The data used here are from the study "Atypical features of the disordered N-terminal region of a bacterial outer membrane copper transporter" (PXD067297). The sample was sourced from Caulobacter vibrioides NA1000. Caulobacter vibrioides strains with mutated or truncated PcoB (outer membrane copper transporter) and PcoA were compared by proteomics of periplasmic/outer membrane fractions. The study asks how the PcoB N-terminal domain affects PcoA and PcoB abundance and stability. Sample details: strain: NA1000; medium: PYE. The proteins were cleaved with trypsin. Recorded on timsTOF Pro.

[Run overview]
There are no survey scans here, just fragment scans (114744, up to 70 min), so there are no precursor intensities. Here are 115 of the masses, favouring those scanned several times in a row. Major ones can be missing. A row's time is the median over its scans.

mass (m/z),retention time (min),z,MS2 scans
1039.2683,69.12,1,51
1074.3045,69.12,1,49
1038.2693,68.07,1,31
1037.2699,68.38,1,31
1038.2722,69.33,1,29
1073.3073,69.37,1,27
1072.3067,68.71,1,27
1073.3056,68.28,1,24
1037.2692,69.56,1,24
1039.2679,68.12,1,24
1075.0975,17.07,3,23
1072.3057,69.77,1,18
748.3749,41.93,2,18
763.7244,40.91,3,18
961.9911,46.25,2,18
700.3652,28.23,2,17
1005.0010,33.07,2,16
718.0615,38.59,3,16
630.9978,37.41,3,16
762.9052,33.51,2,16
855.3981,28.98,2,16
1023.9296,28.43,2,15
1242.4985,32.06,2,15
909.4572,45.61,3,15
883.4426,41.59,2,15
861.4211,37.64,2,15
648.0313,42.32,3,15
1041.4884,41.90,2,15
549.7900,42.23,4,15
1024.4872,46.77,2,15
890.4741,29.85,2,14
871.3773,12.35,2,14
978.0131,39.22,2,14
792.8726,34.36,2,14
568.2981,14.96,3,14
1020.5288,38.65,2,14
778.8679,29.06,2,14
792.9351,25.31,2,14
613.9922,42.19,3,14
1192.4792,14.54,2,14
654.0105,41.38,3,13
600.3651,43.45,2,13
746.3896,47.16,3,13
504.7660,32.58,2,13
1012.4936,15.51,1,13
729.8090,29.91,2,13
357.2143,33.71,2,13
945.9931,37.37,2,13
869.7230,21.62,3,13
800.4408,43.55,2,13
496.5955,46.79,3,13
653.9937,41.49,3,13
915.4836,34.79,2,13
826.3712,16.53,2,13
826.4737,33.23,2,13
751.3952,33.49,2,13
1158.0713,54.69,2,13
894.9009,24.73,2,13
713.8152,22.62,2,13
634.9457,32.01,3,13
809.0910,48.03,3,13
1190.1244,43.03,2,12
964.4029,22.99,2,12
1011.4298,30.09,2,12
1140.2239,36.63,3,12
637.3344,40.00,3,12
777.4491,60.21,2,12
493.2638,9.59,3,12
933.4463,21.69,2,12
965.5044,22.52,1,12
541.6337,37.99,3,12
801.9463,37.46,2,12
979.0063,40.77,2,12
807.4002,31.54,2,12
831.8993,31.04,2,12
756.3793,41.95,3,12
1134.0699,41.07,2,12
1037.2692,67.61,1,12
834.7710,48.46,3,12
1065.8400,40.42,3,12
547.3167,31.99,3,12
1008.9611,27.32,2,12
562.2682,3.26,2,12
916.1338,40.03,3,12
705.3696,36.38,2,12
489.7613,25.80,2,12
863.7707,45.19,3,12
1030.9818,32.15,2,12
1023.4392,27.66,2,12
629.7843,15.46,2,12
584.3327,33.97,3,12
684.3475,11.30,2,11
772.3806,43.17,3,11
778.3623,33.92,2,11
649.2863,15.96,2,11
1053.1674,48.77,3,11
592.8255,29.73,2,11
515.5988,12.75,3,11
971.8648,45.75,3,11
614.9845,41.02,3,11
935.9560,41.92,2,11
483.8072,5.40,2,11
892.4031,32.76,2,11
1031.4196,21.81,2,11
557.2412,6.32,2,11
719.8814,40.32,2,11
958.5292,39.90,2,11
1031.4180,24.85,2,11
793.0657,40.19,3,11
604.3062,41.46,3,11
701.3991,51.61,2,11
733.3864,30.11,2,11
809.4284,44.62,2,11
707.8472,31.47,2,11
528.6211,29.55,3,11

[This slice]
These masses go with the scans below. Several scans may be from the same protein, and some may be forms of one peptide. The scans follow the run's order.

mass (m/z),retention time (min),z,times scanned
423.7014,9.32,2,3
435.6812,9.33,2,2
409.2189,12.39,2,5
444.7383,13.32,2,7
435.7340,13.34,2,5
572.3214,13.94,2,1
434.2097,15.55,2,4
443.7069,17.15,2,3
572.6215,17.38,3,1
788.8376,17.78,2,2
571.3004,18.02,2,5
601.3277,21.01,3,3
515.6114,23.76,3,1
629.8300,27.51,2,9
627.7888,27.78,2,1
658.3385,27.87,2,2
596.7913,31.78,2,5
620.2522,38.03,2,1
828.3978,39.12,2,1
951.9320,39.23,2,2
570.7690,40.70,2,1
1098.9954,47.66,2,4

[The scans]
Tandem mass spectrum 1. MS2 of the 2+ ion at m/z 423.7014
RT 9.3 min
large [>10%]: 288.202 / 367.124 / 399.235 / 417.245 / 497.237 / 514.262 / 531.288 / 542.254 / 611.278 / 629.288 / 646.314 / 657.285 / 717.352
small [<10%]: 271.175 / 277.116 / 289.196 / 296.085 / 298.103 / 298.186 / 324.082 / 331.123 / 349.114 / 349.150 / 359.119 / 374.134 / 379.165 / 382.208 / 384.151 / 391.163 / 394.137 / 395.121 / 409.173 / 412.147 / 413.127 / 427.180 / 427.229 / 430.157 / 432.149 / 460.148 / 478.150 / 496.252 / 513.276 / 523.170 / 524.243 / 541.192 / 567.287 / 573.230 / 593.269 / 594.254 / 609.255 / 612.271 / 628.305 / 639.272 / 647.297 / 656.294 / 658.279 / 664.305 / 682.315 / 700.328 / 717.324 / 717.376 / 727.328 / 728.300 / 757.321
Putative peptide: EADNEIR - very high, 99%
From: Vitamin B12 receptor (CCNA_01826, A0A0H3C7I0)
Ions assigned: 646.314: y5; 531.288: y4; 629.288: y5-NH3; 717.352: y6; 417.245: y3; 288.202: y2; 399.235: y3-H2O; 514.262: y4-NH3; 412.147: b4-H2O; 700.328: y6-NH3; 271.175: y2-NH3; 359.119: internal-DNE; 628.305: y5-H2O; 541.192: b5-H2O; 298.103: b3-H2O; 513.276: y4-H2O; 430.157: b4; 413.127: b4-NH3

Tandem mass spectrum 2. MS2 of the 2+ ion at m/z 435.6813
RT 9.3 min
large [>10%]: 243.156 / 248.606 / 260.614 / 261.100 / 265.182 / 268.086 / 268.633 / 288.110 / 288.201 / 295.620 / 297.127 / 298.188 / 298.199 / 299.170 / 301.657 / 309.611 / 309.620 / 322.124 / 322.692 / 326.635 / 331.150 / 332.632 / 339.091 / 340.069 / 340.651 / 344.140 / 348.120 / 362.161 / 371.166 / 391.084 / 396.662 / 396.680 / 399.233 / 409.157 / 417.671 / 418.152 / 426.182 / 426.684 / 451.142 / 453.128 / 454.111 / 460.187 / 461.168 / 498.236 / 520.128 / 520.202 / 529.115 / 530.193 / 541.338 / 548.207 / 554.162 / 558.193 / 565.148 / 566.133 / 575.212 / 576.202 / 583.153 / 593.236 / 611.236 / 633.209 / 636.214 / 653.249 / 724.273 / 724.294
Putative peptide: EADNEIR and an aluminium ion in place of three protons (+23.958 Da), position not fixed by the fragments - moderate, 80%
From: Vitamin B12 receptor (CCNA_01826, A0A0H3C7I0), if the peptide is right
Ions assigned: 288.201: y2; 399.233: y3-H2O; 565.148: b5-H2O; 583.153: b5; 454.111: b4; 566.133: b5-NH3; 340.069: b3

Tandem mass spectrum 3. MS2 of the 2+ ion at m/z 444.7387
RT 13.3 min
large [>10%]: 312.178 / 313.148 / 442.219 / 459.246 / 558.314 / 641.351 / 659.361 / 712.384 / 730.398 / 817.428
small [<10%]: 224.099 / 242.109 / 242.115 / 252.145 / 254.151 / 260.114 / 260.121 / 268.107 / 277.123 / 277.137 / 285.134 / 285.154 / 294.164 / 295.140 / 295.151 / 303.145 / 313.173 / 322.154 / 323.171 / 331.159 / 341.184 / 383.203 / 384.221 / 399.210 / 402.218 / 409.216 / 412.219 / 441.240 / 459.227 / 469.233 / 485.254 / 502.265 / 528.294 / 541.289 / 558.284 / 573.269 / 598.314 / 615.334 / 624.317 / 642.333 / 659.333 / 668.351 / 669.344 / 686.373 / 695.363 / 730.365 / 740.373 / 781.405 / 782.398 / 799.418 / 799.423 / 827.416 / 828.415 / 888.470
Putative peptide: ASATVFHR - very high, 99%
From: Vitamin B12 receptor (CCNA_01826, A0A0H3C7I0)
Ions assigned: 659.361: y5; 459.246: y3; 558.314: y4; 730.398: y6; 817.428: y7; 712.384: y6-H2O; 312.178: y2; 442.219: y3-NH3; 313.148: b4-H2O; 641.351: y5-H2O; 799.423: y7-H2O; 642.333: y5-NH3; 295.151: y2-NH3; 285.134: internal-FH; 541.289: y4-NH3; 409.216: y7^2; 331.159: b4; 888.470: prec; 412.219: b5-H2O; 260.121: internal-SAT; 242.115: internal-SAT-H2O; 294.164: y2-H2O

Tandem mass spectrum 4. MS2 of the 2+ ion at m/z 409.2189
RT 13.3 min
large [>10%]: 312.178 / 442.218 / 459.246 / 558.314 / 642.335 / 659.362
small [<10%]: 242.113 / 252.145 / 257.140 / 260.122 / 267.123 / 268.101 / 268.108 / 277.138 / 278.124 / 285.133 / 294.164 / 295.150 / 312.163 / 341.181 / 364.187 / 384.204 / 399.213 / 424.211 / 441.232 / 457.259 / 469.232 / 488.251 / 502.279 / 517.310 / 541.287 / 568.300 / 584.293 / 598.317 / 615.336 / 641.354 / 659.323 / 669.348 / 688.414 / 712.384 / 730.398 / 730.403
Compared with scan 3, this peptide measures about 71.04 Da lighter. Recurring here: scan 3's y2, y3, y4, y5 and y6. Shifted by that mass: that scan's b4 to 260.122 (b3 here).
Putative peptide: SATVFHR - very high, 99%
From: Vitamin B12 receptor (CCNA_01826, A0A0H3C7I0)
Ions assigned: 459.246: y3; 659.362: y5; 558.314: y4; 312.178: y2; 442.218: y3-NH3; 642.335: y5-NH3; 285.133: internal-FH; 295.150: y2-NH3; 730.398: y6; 541.287: y4-NH3; 712.384: y6-H2O; 260.122: b3; 242.113: b3-H2O; 341.181: b4-H2O; 384.204: internal-VFH; 641.354: y5-H2O; 257.140: internal-FH-CO; 441.232: y3-H2O; 294.164: y2-H2O; 488.251: b5-H2O

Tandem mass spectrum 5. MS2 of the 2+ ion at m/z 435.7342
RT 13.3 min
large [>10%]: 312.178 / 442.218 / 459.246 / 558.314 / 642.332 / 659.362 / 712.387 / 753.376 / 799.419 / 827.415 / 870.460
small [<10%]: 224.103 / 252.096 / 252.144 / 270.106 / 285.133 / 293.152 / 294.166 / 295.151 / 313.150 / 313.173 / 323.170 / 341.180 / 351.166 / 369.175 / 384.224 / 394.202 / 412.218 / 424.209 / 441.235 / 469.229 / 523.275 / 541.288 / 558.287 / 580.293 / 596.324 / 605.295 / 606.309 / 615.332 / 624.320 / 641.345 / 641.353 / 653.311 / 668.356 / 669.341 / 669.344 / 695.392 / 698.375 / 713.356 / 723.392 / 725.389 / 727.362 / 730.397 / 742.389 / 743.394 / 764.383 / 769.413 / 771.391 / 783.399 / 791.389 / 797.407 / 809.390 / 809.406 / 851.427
Compared with scan 3, this peptide measures about 18.01 Da lighter. Shared peaks include that scan's y2, y3, y4, y5 and y6. Moved by the same mass: scan 3's b4 to 313.150, y7 to 799.419.
Putative peptide: AS[Dehydrated]ATVFHR - high, 90%
From: Vitamin B12 receptor (CCNA_01826, A0A0H3C7I0)
Ions assigned: 459.246: y3; 558.314: y4; 659.362: y5; 799.419: y7; 870.460: prec; 312.178: y2; 642.332: y5-NH3; 442.218: y3-NH3; 712.387: y6-H2O; 295.151: y2-NH3; 285.133: internal-FH; 541.288: y4-NH3; 730.397: y6; 313.150: b4; 294.166: y2-H2O; 441.235: y3-H2O; 384.224: a5; 641.353: y5-H2O; 341.180: internal-S[Dehydrated]ATV; 412.218: b5

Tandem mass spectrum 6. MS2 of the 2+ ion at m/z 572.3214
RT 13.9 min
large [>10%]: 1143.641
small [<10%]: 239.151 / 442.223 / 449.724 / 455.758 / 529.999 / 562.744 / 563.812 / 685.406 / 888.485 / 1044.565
Putative peptide: VRASATVFHR - high, 90%
From: Vitamin B12 receptor (CCNA_01826, A0A0H3C7I0)
Ions assigned: 1143.641: prec; 563.812: prec-NH3^2; 1044.565: y9; 239.151: b2-NH3; 685.406: b7; 888.485: y8; 442.223: y3-NH3

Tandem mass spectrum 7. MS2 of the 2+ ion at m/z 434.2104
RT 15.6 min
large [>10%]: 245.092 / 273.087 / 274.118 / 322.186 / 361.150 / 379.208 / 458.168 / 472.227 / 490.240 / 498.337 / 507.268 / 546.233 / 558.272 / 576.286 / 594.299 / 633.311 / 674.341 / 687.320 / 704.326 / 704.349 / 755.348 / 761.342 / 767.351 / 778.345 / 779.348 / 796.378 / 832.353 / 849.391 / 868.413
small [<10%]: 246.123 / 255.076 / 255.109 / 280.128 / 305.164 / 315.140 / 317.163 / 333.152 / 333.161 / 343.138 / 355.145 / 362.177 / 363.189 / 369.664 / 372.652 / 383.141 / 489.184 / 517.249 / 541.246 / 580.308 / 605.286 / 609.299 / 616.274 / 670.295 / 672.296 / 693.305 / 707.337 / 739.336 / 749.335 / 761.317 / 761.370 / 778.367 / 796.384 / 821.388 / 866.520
Putative peptide: AGYS[Dehydrated]QGFR - very low, 30%
From: Vitamin B12 receptor (CCNA_01826, A0A0H3C7I0), if the peptide is right
Ions assigned: 779.348: y7-NH3; 507.268: y4; 379.208: y3; 490.240: y4-NH3; 558.272: y5-H2O; 361.150: b4; 274.118: b3-H2O; 546.233: b6; 796.378: y7; 576.286: y5; 322.186: y2; 255.109: internal-S[Dehydrated]QG; 778.367: y7-H2O; 362.177: y3-NH3; 343.138: b4-H2O; 305.164: y2-NH3; 693.305: b7

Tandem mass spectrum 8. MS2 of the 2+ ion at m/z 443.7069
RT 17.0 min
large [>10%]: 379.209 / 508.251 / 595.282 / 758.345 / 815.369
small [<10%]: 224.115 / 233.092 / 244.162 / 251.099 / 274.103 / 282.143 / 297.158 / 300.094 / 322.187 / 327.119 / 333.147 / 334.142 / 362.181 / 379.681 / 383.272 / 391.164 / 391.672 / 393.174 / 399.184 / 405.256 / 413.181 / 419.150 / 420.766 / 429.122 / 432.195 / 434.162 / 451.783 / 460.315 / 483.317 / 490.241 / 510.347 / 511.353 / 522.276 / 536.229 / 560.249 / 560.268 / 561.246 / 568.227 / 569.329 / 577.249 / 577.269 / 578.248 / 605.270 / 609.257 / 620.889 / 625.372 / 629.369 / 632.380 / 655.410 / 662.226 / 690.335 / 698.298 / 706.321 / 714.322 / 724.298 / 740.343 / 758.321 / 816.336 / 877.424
Putative peptide: AGYSQ[Deamidated]GFR - very high, 99%
From: Vitamin B12 receptor (CCNA_01826, A0A0H3C7I0)
Ions assigned: 595.282: y5; 815.369: y7; 508.251: y4; 379.209: y3; 758.345: y6; 577.269: y5-H2O; 362.181: y3-NH3; 740.343: y6-H2O; 274.103: internal-SQ[Deamidated]G; 490.241: y4-H2O; 334.142: internal-Q[Deamidated]GF; 379.681: y6^2; 322.187: y2; 399.184: y7-H2O^2

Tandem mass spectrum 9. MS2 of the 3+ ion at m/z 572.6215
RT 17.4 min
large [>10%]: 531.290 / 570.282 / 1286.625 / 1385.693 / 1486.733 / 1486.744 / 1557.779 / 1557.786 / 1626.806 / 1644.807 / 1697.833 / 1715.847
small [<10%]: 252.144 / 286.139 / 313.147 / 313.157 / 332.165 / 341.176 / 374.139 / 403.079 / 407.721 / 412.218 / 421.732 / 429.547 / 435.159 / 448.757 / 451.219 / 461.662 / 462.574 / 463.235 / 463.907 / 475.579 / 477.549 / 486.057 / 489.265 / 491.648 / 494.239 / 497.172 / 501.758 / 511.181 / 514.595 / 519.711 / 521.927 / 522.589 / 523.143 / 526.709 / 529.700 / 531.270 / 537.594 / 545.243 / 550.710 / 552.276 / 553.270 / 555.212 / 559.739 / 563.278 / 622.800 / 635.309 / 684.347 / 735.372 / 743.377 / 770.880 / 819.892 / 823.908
Relative to scan 3, this peptide measures about 827.38 Da heavier. Shifted by that mass: scan 3's y3 to 1286.625 (y10 here), y4 to 1385.693 (y11 here), y5 to 1486.744 (y12 here), y6 to 1557.779 (y13 here), y7 to 1644.807 (y14 here).
Putative peptide: ASATVFHREADNEIR - very high, 99%
From: Vitamin B12 receptor (CCNA_01826, A0A0H3C7I0)
Ions assigned: 1286.625: y10; 1644.807: y14; 1715.847: prec; 1557.779: y13; 1385.693: y11; 1626.806: y14-H2O; 1486.744: y12; 531.290: y4; 570.282: y9^2; 770.880: y13-NH3^2; 412.218: b5-H2O; 635.309: y10-NH3^2; 684.347: y11-H2O^2

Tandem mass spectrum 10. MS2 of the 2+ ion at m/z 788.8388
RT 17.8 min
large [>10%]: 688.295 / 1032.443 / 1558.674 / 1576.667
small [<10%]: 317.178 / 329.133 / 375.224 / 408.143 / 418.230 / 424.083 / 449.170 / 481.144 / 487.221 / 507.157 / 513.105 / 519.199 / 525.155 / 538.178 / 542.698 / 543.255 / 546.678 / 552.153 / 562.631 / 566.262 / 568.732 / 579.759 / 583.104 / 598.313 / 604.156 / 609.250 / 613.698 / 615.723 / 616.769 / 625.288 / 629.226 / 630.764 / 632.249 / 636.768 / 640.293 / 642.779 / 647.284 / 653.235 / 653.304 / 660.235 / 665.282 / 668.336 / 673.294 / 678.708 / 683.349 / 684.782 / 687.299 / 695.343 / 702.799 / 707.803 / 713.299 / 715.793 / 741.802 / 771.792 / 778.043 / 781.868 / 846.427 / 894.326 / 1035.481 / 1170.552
Putative peptide: YEDHDAYGAHTLGQ - moderate, 70%
From: Vitamin B12 receptor (CCNA_01826, A0A0H3C7I0), if the peptide is right
Ions assigned: 1576.667: prec; 715.793: b13^2; 317.178: y3; 642.779: y12^2; 894.326: b7; 418.230: y4; 660.235: b5; 408.143: b3; 683.349: y7; 687.299: b12^2

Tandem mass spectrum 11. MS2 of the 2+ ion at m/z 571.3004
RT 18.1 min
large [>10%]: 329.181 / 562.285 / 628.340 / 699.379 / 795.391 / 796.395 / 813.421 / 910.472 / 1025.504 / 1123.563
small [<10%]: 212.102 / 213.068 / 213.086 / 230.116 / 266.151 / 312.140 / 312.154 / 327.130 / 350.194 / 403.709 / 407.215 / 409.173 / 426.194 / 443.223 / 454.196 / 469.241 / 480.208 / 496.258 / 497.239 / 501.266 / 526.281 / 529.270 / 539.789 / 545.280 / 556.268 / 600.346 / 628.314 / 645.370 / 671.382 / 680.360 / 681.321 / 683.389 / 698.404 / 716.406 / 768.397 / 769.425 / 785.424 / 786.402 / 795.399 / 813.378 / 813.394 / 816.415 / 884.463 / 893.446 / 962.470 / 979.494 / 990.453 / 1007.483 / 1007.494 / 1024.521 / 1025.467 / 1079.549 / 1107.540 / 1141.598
Putative peptide: TRSPSVANPNV - very high, 99%
From: Vitamin B12 receptor (CCNA_01826, A0A0H3C7I0)
Ions assigned: 813.421: b8; 329.181: y3; 699.379: b7; 628.340: b6; 796.395: b8-NH3; 910.472: b9; 562.285: prec-H2O^2; 312.154: y3-NH3; 407.215: b8^2; 600.346: a6; 671.382: a7; 785.424: a8; 529.270: b5; 212.102: internal-NP; 795.399: b8-H2O; 443.223: y4; 893.446: b9-NH3; 1024.521: b10; 426.194: y4-NH3; 497.239: y5-NH3; 1007.494: b10-NH3; 350.194: b7^2; 1141.598: prec; 469.241: internal-PSVAN

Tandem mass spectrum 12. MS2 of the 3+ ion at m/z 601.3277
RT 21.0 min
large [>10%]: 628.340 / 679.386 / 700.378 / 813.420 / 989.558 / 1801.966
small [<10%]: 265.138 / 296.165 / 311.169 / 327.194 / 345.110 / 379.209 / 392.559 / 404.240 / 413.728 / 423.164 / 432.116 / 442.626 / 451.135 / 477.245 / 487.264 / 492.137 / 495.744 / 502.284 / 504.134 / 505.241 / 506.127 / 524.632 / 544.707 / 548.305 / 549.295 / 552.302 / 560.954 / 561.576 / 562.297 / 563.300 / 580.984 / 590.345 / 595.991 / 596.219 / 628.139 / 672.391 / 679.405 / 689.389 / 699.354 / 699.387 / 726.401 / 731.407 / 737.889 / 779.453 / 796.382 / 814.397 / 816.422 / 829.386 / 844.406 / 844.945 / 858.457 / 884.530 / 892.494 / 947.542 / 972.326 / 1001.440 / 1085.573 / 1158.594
Relative to scan 11, the neutral mass is about 660.38 Da heavier. Shared peaks include that scan's b6, b7 and b8. Shifted by that mass: scan 11's y3 to 989.558 (y9 here).
Putative peptide: TRSPSVANPNVAFRTGK - high, 90%
From: Vitamin B12 receptor (CCNA_01826, A0A0H3C7I0)
Ions assigned: 1801.966: prec; 989.558: y9; 628.340: b6; 679.386: y6; 813.420: b8; 892.494: y8; 1085.573: y10-H2O; 265.138: b5^2; 552.302: y10^2; 296.165: y5-NH3^2; 562.297: b11^2; 590.345: y5-H2O; 699.387: b7; 311.169: internal-PNV; 796.382: b8-NH3

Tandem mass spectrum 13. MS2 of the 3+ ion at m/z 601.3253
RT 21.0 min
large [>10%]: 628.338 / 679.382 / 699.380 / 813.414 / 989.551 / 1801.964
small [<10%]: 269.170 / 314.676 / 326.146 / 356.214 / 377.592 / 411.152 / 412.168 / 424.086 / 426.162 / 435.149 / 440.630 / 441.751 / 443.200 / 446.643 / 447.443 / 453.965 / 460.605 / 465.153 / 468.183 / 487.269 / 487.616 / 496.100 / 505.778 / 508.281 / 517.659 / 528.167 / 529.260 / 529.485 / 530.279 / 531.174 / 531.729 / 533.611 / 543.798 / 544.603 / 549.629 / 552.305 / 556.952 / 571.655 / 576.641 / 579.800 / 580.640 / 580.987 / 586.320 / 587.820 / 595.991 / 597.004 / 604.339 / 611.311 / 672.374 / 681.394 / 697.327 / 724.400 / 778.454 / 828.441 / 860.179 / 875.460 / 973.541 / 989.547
The same precursor as scan 12 and at about the same time. The peaks in common include scan 12's b6, b7, b8, y6, y9 and y10^2.
Putative peptide: TRSPSVANPNVAFRTGK - high, 90%
From: Vitamin B12 receptor (CCNA_01826, A0A0H3C7I0)
Ions assigned: 1801.964: prec; 699.380: b7; 628.338: b6; 813.414: b8; 989.551: y9; 679.382: y6; 778.454: y7; 828.441: b16^2; 875.460: y8-NH3; 314.676: b6^2; 543.798: y10-NH3^2; 552.305: y10^2; 326.146: internal-NPN; 587.820: y11^2; 611.311: b6-NH3

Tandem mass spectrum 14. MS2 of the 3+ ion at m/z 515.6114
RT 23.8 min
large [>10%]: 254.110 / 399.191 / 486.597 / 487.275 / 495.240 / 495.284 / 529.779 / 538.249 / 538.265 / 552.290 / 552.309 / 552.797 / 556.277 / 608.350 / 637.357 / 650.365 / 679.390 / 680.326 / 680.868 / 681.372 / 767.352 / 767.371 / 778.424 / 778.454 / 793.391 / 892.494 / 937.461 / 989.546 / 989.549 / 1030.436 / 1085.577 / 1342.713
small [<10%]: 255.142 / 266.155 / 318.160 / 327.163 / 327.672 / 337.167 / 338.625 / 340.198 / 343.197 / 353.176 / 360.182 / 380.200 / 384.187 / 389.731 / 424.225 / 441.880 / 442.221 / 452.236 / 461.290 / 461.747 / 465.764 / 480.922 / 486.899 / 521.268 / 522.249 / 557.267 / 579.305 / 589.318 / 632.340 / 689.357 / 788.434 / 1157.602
Against scan 13, this peptide measures about 257.14 Da lighter. The peaks in common include scan 13's y6, y7, y9 and y10^2. Shifted by that mass: that scan's b8 to 556.277 (b6 here).
Putative peptide: SPSVANPNVAFRTGK - very high, 99%
From: Vitamin B12 receptor (CCNA_01826, A0A0H3C7I0)
Ions assigned: 679.390: y6; 778.454: y7; 681.372: y13^2 13C; 495.284: y9^2; 680.868: y13^2; 556.277: b6; 486.597: y14^3; 1085.577: y10-H2O; 1342.713: y13-H2O; 608.350: y5; 767.371: b8; 989.549: y9; 892.494: y8; 254.110: b3-H2O; 552.309: y10^2; 937.461: b10; 637.357: y12^2; 538.265: b6-H2O; 340.198: y6^2; 424.225: b5-H2O; 442.221: b5; 579.305: y11-NH3^2; 461.290: y4; 389.731: y7^2; 353.176: b4-H2O; 1157.602: y11-NH3

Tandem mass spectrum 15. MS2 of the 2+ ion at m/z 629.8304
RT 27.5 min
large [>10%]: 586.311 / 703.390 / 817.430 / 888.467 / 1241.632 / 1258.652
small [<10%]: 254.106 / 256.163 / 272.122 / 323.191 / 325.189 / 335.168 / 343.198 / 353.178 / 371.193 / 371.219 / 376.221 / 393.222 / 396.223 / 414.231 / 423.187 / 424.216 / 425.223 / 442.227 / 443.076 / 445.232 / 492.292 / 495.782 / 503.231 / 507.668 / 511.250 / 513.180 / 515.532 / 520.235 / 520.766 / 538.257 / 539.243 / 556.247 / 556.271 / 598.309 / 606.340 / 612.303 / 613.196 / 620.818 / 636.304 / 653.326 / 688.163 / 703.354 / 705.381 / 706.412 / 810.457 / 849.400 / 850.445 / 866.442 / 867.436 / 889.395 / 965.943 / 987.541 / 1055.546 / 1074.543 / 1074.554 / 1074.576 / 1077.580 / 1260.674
Against scan 14, this peptide measures about 286.17 Da lighter. Shared peaks include scan 14's b5 and b6. Moved by the same mass: that scan's y6 to 393.222 (y3 here), y7 to 492.292 (y4 here), y8 to 606.340 (y5 here), y9 to 703.390 (y6 here).
Putative peptide: SPSVANPNVAFR - very high, 99%
From: Vitamin B12 receptor (CCNA_01826, A0A0H3C7I0)
Ions assigned: 1258.652: prec; 703.390: y6; 888.467: y8; 817.430: y7; 586.311: y11^2; 556.271: b6; 371.193: b4; 353.178: b4-H2O; 442.227: b5; 538.257: b6-H2O; 620.818: prec-H2O^2; 1074.576: y10; 393.222: y3; 987.541: y9; 492.292: y4; 606.340: y5; 424.216: b5-H2O; 272.122: b3; 539.243: b6-NH3; 866.442: b9; 849.400: b9-NH3; 343.198: a4; 636.304: b7-NH3; 653.326: b7

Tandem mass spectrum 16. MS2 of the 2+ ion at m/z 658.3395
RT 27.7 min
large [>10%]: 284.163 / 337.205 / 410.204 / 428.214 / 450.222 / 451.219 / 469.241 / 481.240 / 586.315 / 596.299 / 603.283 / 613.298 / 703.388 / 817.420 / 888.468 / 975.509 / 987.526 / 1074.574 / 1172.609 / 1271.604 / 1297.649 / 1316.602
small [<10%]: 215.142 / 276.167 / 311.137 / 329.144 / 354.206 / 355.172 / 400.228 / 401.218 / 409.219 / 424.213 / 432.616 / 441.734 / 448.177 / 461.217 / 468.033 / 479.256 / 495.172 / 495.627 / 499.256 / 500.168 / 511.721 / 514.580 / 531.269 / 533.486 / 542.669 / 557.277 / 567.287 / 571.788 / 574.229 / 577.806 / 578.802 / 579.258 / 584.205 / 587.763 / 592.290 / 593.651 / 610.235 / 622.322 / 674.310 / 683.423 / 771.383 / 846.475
Against scan 15, the neutral mass is about 57.02 Da heavier. Recurring here: scan 15's y6, y7, y8, y9, y10 and y11^2. Moved by the same mass: scan 15's b3 to 329.144, b4 to 428.214, b5 to 499.256, b6 to 613.298.
Putative peptide: [Carbamidomethyl]-SPSVANPNVAFR - moderate, 70%
From: Vitamin B12 receptor (CCNA_01826, A0A0H3C7I0), if the peptide is right
Ions assigned: 586.315: y11^2; 703.388: y6; 888.468: y8; 817.420: y7; 481.240: b5-H2O; 1074.574: y10; 428.214: b4; 613.298: b6; 987.526: y9; 410.204: b4-H2O; 469.241: internal-PSVAN; 329.144: b3; 577.806: y11-NH3^2; 499.256: b5; 409.219: y7^2; 311.137: b3-H2O

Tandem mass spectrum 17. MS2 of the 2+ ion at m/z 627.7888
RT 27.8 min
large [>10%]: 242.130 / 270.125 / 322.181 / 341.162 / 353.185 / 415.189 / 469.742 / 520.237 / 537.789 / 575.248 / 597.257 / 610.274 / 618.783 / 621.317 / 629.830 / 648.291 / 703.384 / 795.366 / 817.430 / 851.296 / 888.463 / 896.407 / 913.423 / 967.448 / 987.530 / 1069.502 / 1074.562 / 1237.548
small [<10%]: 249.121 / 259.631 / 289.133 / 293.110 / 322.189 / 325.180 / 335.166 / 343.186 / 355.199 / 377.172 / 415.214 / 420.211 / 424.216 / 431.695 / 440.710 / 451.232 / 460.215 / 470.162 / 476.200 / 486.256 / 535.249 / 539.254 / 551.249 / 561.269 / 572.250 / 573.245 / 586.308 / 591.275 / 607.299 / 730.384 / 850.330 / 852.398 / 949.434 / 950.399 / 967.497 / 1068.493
Putative peptide: WTATFGAESER - very high, 99%
From: Vitamin B12 receptor (CCNA_01826, A0A0H3C7I0)
Ions assigned: 648.291: y6; 967.448: y9; 795.366: y7; 896.407: y8; 341.162: b3-H2O; 618.783: prec-H2O^2; 520.237: y4; 270.125: b2-H2O; 949.434: y9-H2O; 460.215: b4; 1068.493: y10; 607.299: b5; 591.275: y5

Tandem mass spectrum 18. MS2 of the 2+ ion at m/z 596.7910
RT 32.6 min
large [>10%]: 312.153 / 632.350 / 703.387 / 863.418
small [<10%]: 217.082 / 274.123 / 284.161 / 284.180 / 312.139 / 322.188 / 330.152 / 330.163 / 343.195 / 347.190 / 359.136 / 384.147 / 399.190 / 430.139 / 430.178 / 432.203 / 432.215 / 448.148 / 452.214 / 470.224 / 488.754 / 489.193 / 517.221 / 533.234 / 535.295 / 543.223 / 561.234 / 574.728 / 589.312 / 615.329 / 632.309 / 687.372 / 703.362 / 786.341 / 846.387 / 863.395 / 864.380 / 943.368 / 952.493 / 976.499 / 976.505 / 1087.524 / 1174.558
Putative peptide: DTIC[Carbamidomethyl]APGGVFR - very high, 99%
From: Vitamin B12 receptor (CCNA_01826, A0A0H3C7I0)
Ions assigned: 632.350: y6; 863.418: y8; 703.387: y7; 312.153: b3-H2O; 976.505: y9; 535.295: y5; 488.754: y9^2; 330.163: b3; 543.223: b5-H2O; 561.234: b5; 322.188: y2; 217.082: b2; 615.329: y6-NH3; 533.234: a5; 274.123: internal-IC[Carbamidomethyl]; 432.215: y8^2; 846.387: y8-NH3

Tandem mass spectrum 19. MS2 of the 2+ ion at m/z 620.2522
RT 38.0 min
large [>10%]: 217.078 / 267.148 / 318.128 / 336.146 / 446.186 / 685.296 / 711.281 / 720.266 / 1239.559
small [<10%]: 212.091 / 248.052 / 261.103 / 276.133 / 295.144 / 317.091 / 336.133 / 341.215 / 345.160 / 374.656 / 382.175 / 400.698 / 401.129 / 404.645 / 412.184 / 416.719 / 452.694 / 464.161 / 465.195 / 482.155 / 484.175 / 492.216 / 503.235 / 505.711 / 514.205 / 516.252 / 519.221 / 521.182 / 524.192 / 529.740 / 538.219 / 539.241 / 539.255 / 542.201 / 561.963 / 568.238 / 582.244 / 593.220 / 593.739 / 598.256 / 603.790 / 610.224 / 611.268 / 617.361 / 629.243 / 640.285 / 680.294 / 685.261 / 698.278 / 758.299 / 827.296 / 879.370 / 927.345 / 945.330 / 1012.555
Putative peptide: FFSC[Carbamidomethyl]SFGATDT - very high, 99%
From: Vitamin B12 receptor (CCNA_01826, A0A0H3C7I0)
Ions assigned: 318.128: y3-H2O; 267.148: a2; 217.078: y2-H2O; 336.146: y3; 446.186: y5-H2O; 382.175: b3; 680.294: y7-H2O; 927.345: y9-H2O; 542.201: b4; 295.144: b2; 758.299: b6-H2O; 629.243: b5; 524.192: b4-H2O; 276.133: internal-FGA; 611.268: y6

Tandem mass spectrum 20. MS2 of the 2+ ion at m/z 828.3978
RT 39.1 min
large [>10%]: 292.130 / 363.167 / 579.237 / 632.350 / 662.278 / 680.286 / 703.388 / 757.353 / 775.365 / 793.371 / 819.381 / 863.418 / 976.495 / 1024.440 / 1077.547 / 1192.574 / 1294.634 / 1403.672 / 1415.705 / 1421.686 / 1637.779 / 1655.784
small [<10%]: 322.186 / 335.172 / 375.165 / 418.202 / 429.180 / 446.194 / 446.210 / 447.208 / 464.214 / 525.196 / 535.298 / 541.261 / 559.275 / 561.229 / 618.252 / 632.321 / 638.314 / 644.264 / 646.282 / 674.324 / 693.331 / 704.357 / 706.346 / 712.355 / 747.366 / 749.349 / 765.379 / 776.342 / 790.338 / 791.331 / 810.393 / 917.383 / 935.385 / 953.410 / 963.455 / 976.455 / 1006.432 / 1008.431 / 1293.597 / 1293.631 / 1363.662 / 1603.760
Relative to scan 18, the neutral mass is about 463.21 Da heavier. Shared peaks include scan 18's y2, y5, y6, y7, y8 and y9. Moved by the same mass: scan 18's b2 to 680.286 (b7 here), b3 to 793.371 (b8 here), b5 to 1024.440 (b10 here).
Putative peptide: SFGATDTIC[Carbamidomethyl]APGGVFR - very high, 99%
From: Vitamin B12 receptor (CCNA_01826, A0A0H3C7I0)
Ions assigned: 632.350: y6; 1655.784: prec; 863.418: y8; 703.388: y7; 1421.686: y14; 793.371: b8; 1077.547: y10; 662.278: b7-H2O; 1192.574: y11; 976.495: y9; 579.237: b6; 680.286: b7; 1024.440: b10; 292.130: b3; 775.365: b8-H2O; 819.381: prec-H2O^2; 363.167: b4; 1403.672: y14-H2O; 464.214: b5; 335.172: a4; 1006.432: b10-H2O; 953.410: b9; 322.186: y2; 535.298: y5; 561.229: b6-H2O; 765.379: a8; 1293.631: y12; 935.385: b9-H2O; 674.324: y13-NH3^2; 638.314: y12-H2O^2

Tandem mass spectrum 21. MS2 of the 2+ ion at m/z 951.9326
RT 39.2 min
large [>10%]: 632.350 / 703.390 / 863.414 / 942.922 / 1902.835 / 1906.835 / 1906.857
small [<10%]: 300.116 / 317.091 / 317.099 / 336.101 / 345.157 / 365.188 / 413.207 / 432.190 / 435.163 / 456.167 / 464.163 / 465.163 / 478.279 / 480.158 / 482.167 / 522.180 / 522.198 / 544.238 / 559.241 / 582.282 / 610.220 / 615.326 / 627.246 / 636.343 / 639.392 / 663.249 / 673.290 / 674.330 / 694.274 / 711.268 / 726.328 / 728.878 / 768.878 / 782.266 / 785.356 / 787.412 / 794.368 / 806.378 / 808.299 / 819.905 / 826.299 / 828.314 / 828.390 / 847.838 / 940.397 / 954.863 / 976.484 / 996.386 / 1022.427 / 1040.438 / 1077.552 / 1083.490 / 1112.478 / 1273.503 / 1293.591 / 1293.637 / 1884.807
Relative to scan 20, this peptide measures about 247.07 Da heavier. Recurring here: scan 20's y6, y7, y8, y10 and y12. Moved by the same mass: scan 20's b5 to 711.268 (b7 here), b6 to 826.299 (b8 here), b8 to 1040.438 (b10 here).
Putative peptide: SC[Carbamidomethyl]SFGATDTIC[Carbamidomethyl]APGGVFR - very high, 99%
From: Vitamin B12 receptor (CCNA_01826, A0A0H3C7I0)
Ions assigned: 1902.835: prec; 632.350: y6; 863.414: y8; 703.390: y7; 942.922: prec-H2O^2; 610.220: b6; 828.390: y16^2; 1040.438: b10; 1022.427: b10-H2O; 1293.637: y12; 317.091: b3-H2O; 711.268: b7; 1077.552: y10; 826.299: b8; 482.167: b4; 345.157: internal-IC[Carbamidomethyl]A; 464.163: b4-H2O; 615.326: y6-NH3; 674.330: y13-NH3^2; 808.299: b8-H2O; 478.279: y4

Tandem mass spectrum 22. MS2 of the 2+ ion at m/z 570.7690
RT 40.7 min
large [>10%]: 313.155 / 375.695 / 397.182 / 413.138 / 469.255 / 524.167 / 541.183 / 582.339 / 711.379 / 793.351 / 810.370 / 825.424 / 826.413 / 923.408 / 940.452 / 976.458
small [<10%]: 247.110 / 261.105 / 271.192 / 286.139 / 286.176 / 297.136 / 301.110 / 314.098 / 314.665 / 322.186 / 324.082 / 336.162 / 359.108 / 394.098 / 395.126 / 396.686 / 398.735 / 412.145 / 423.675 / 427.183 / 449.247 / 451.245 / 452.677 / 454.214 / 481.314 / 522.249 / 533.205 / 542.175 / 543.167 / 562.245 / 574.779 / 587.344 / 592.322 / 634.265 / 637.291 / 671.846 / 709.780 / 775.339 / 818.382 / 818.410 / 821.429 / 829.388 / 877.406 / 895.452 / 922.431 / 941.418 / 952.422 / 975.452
Relative to scan 1, this peptide measures about 294.14 Da heavier. Moved by the same mass: scan 1's y2 to 582.339 (y4 here), y3 to 711.379 (y5 here), y4 to 825.424 (y6 here), y5 to 940.452 (y7 here).
Putative peptide: EADNEIRFF - very high, 99%
From: Vitamin B12 receptor (CCNA_01826, A0A0H3C7I0)
Ions assigned: 582.339: y4; 469.255: y3; 825.424: y6; 541.183: b5-H2O; 940.452: y7; 711.379: y5; 810.370: b7-H2O; 313.155: y2; 451.245: y3-H2O; 975.452: b8; 542.175: b5-NH3; 412.145: b4-H2O

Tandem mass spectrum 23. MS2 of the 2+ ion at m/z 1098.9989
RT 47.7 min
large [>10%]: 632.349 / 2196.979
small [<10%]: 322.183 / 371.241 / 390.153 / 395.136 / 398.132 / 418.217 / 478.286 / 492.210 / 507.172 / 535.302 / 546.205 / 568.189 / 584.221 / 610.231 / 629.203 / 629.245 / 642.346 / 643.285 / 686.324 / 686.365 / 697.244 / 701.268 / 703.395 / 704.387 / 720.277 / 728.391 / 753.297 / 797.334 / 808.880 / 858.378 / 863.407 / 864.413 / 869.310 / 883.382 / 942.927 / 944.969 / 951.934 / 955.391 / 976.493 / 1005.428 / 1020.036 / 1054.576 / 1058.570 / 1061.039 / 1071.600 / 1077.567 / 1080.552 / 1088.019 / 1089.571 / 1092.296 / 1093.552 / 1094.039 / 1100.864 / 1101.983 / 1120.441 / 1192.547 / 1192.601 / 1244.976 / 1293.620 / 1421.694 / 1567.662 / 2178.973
Relative to scan 21, the neutral mass is about 294.13 Da heavier. Shared peaks include scan 21's y4, y6, y7, y8, y10 and y12. Shifted by that mass: scan 21's b8 to 1120.441 (b10 here).
Putative peptide: FFSC[Carbamidomethyl]SFGATDTIC[Carbamidomethyl]APGGVFR - very high, 99%
From: Vitamin B12 receptor (CCNA_01826, A0A0H3C7I0)
Ions assigned: 632.349: y6; 864.413: y8 13C; 863.407: y8; 1077.567: y10; 478.286: y4; 1293.620: y12; 1192.601: y11; 322.183: y2; 703.395: y7; 629.245: b5; 976.493: y9; 942.927: y18-H2O^2; 686.365: y7-NH3; 535.302: y5; 951.934: y18^2; 1120.441: b10; 1421.694: y14; 1005.428: b9

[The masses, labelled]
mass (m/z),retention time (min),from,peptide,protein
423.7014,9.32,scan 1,EADNEIR,Vitamin B12 receptor (A0A0H3C7I0)
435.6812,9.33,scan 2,EADNEIR + an aluminium ion in place of three protons (+23.958 Da) (site open) (uncertain),"Vitamin B12 receptor (A0A0H3C7I0), if the peptide is right"
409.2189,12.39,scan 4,SATVFHR,Vitamin B12 receptor (A0A0H3C7I0)
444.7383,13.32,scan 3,ASATVFHR,Vitamin B12 receptor (A0A0H3C7I0)
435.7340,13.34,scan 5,AS[Dehydrated]ATVFHR,Vitamin B12 receptor (A0A0H3C7I0)
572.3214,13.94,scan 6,VRASATVFHR,Vitamin B12 receptor (A0A0H3C7I0)
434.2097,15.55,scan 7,AGYS[Dehydrated]QGFR (only a guess),"Vitamin B12 receptor (A0A0H3C7I0), if the peptide is right"
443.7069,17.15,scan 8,AGYSQ[Deamidated]GFR,Vitamin B12 receptor (A0A0H3C7I0)
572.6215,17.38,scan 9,ASATVFHREADNEIR,Vitamin B12 receptor (A0A0H3C7I0)
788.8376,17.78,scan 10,YEDHDAYGAHTLGQ (uncertain),"Vitamin B12 receptor (A0A0H3C7I0), if the peptide is right"
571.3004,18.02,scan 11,TRSPSVANPNV,Vitamin B12 receptor (A0A0H3C7I0)
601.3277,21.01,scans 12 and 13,TRSPSVANPNVAFRTGK,Vitamin B12 receptor (A0A0H3C7I0)
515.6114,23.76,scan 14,SPSVANPNVAFRTGK,Vitamin B12 receptor (A0A0H3C7I0)
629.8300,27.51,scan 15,SPSVANPNVAFR,Vitamin B12 receptor (A0A0H3C7I0)
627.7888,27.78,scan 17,WTATFGAESER,Vitamin B12 receptor (A0A0H3C7I0)
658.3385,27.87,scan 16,[Carbamidomethyl]-SPSVANPNVAFR (uncertain),"Vitamin B12 receptor (A0A0H3C7I0), if the peptide is right"
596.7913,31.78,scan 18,DTIC[Carbamidomethyl]APGGVFR,Vitamin B12 receptor (A0A0H3C7I0)
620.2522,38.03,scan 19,FFSC[Carbamidomethyl]SFGATDT,Vitamin B12 receptor (A0A0H3C7I0)
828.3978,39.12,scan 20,SFGATDTIC[Carbamidomethyl]APGGVFR,Vitamin B12 receptor (A0A0H3C7I0)
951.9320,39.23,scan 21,SC[Carbamidomethyl]SFGATDTIC[Carbamidomethyl]APGGVFR,Vitamin B12 receptor (A0A0H3C7I0)
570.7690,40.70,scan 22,EADNEIRFF,Vitamin B12 receptor (A0A0H3C7I0)
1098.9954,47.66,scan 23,FFSC[Carbamidomethyl]SFGATDTIC[Carbamidomethyl]APGGVFR,Vitamin B12 receptor (A0A0H3C7I0)

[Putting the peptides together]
- Scans 1, 3, 4, 5, 6, 8, 9, 11, 12, 13, 14, 15, 17, 18, 19, 20, 21, 22 and 23: 17 peptides of Vitamin B12 receptor (CCNA_01826, A0A0H3C7I0). These scans cover residues 339-349, 354-370, 425-432 and 469-505 of its 650 residues. Scans 2, 7, 10 and 16 may belong here too.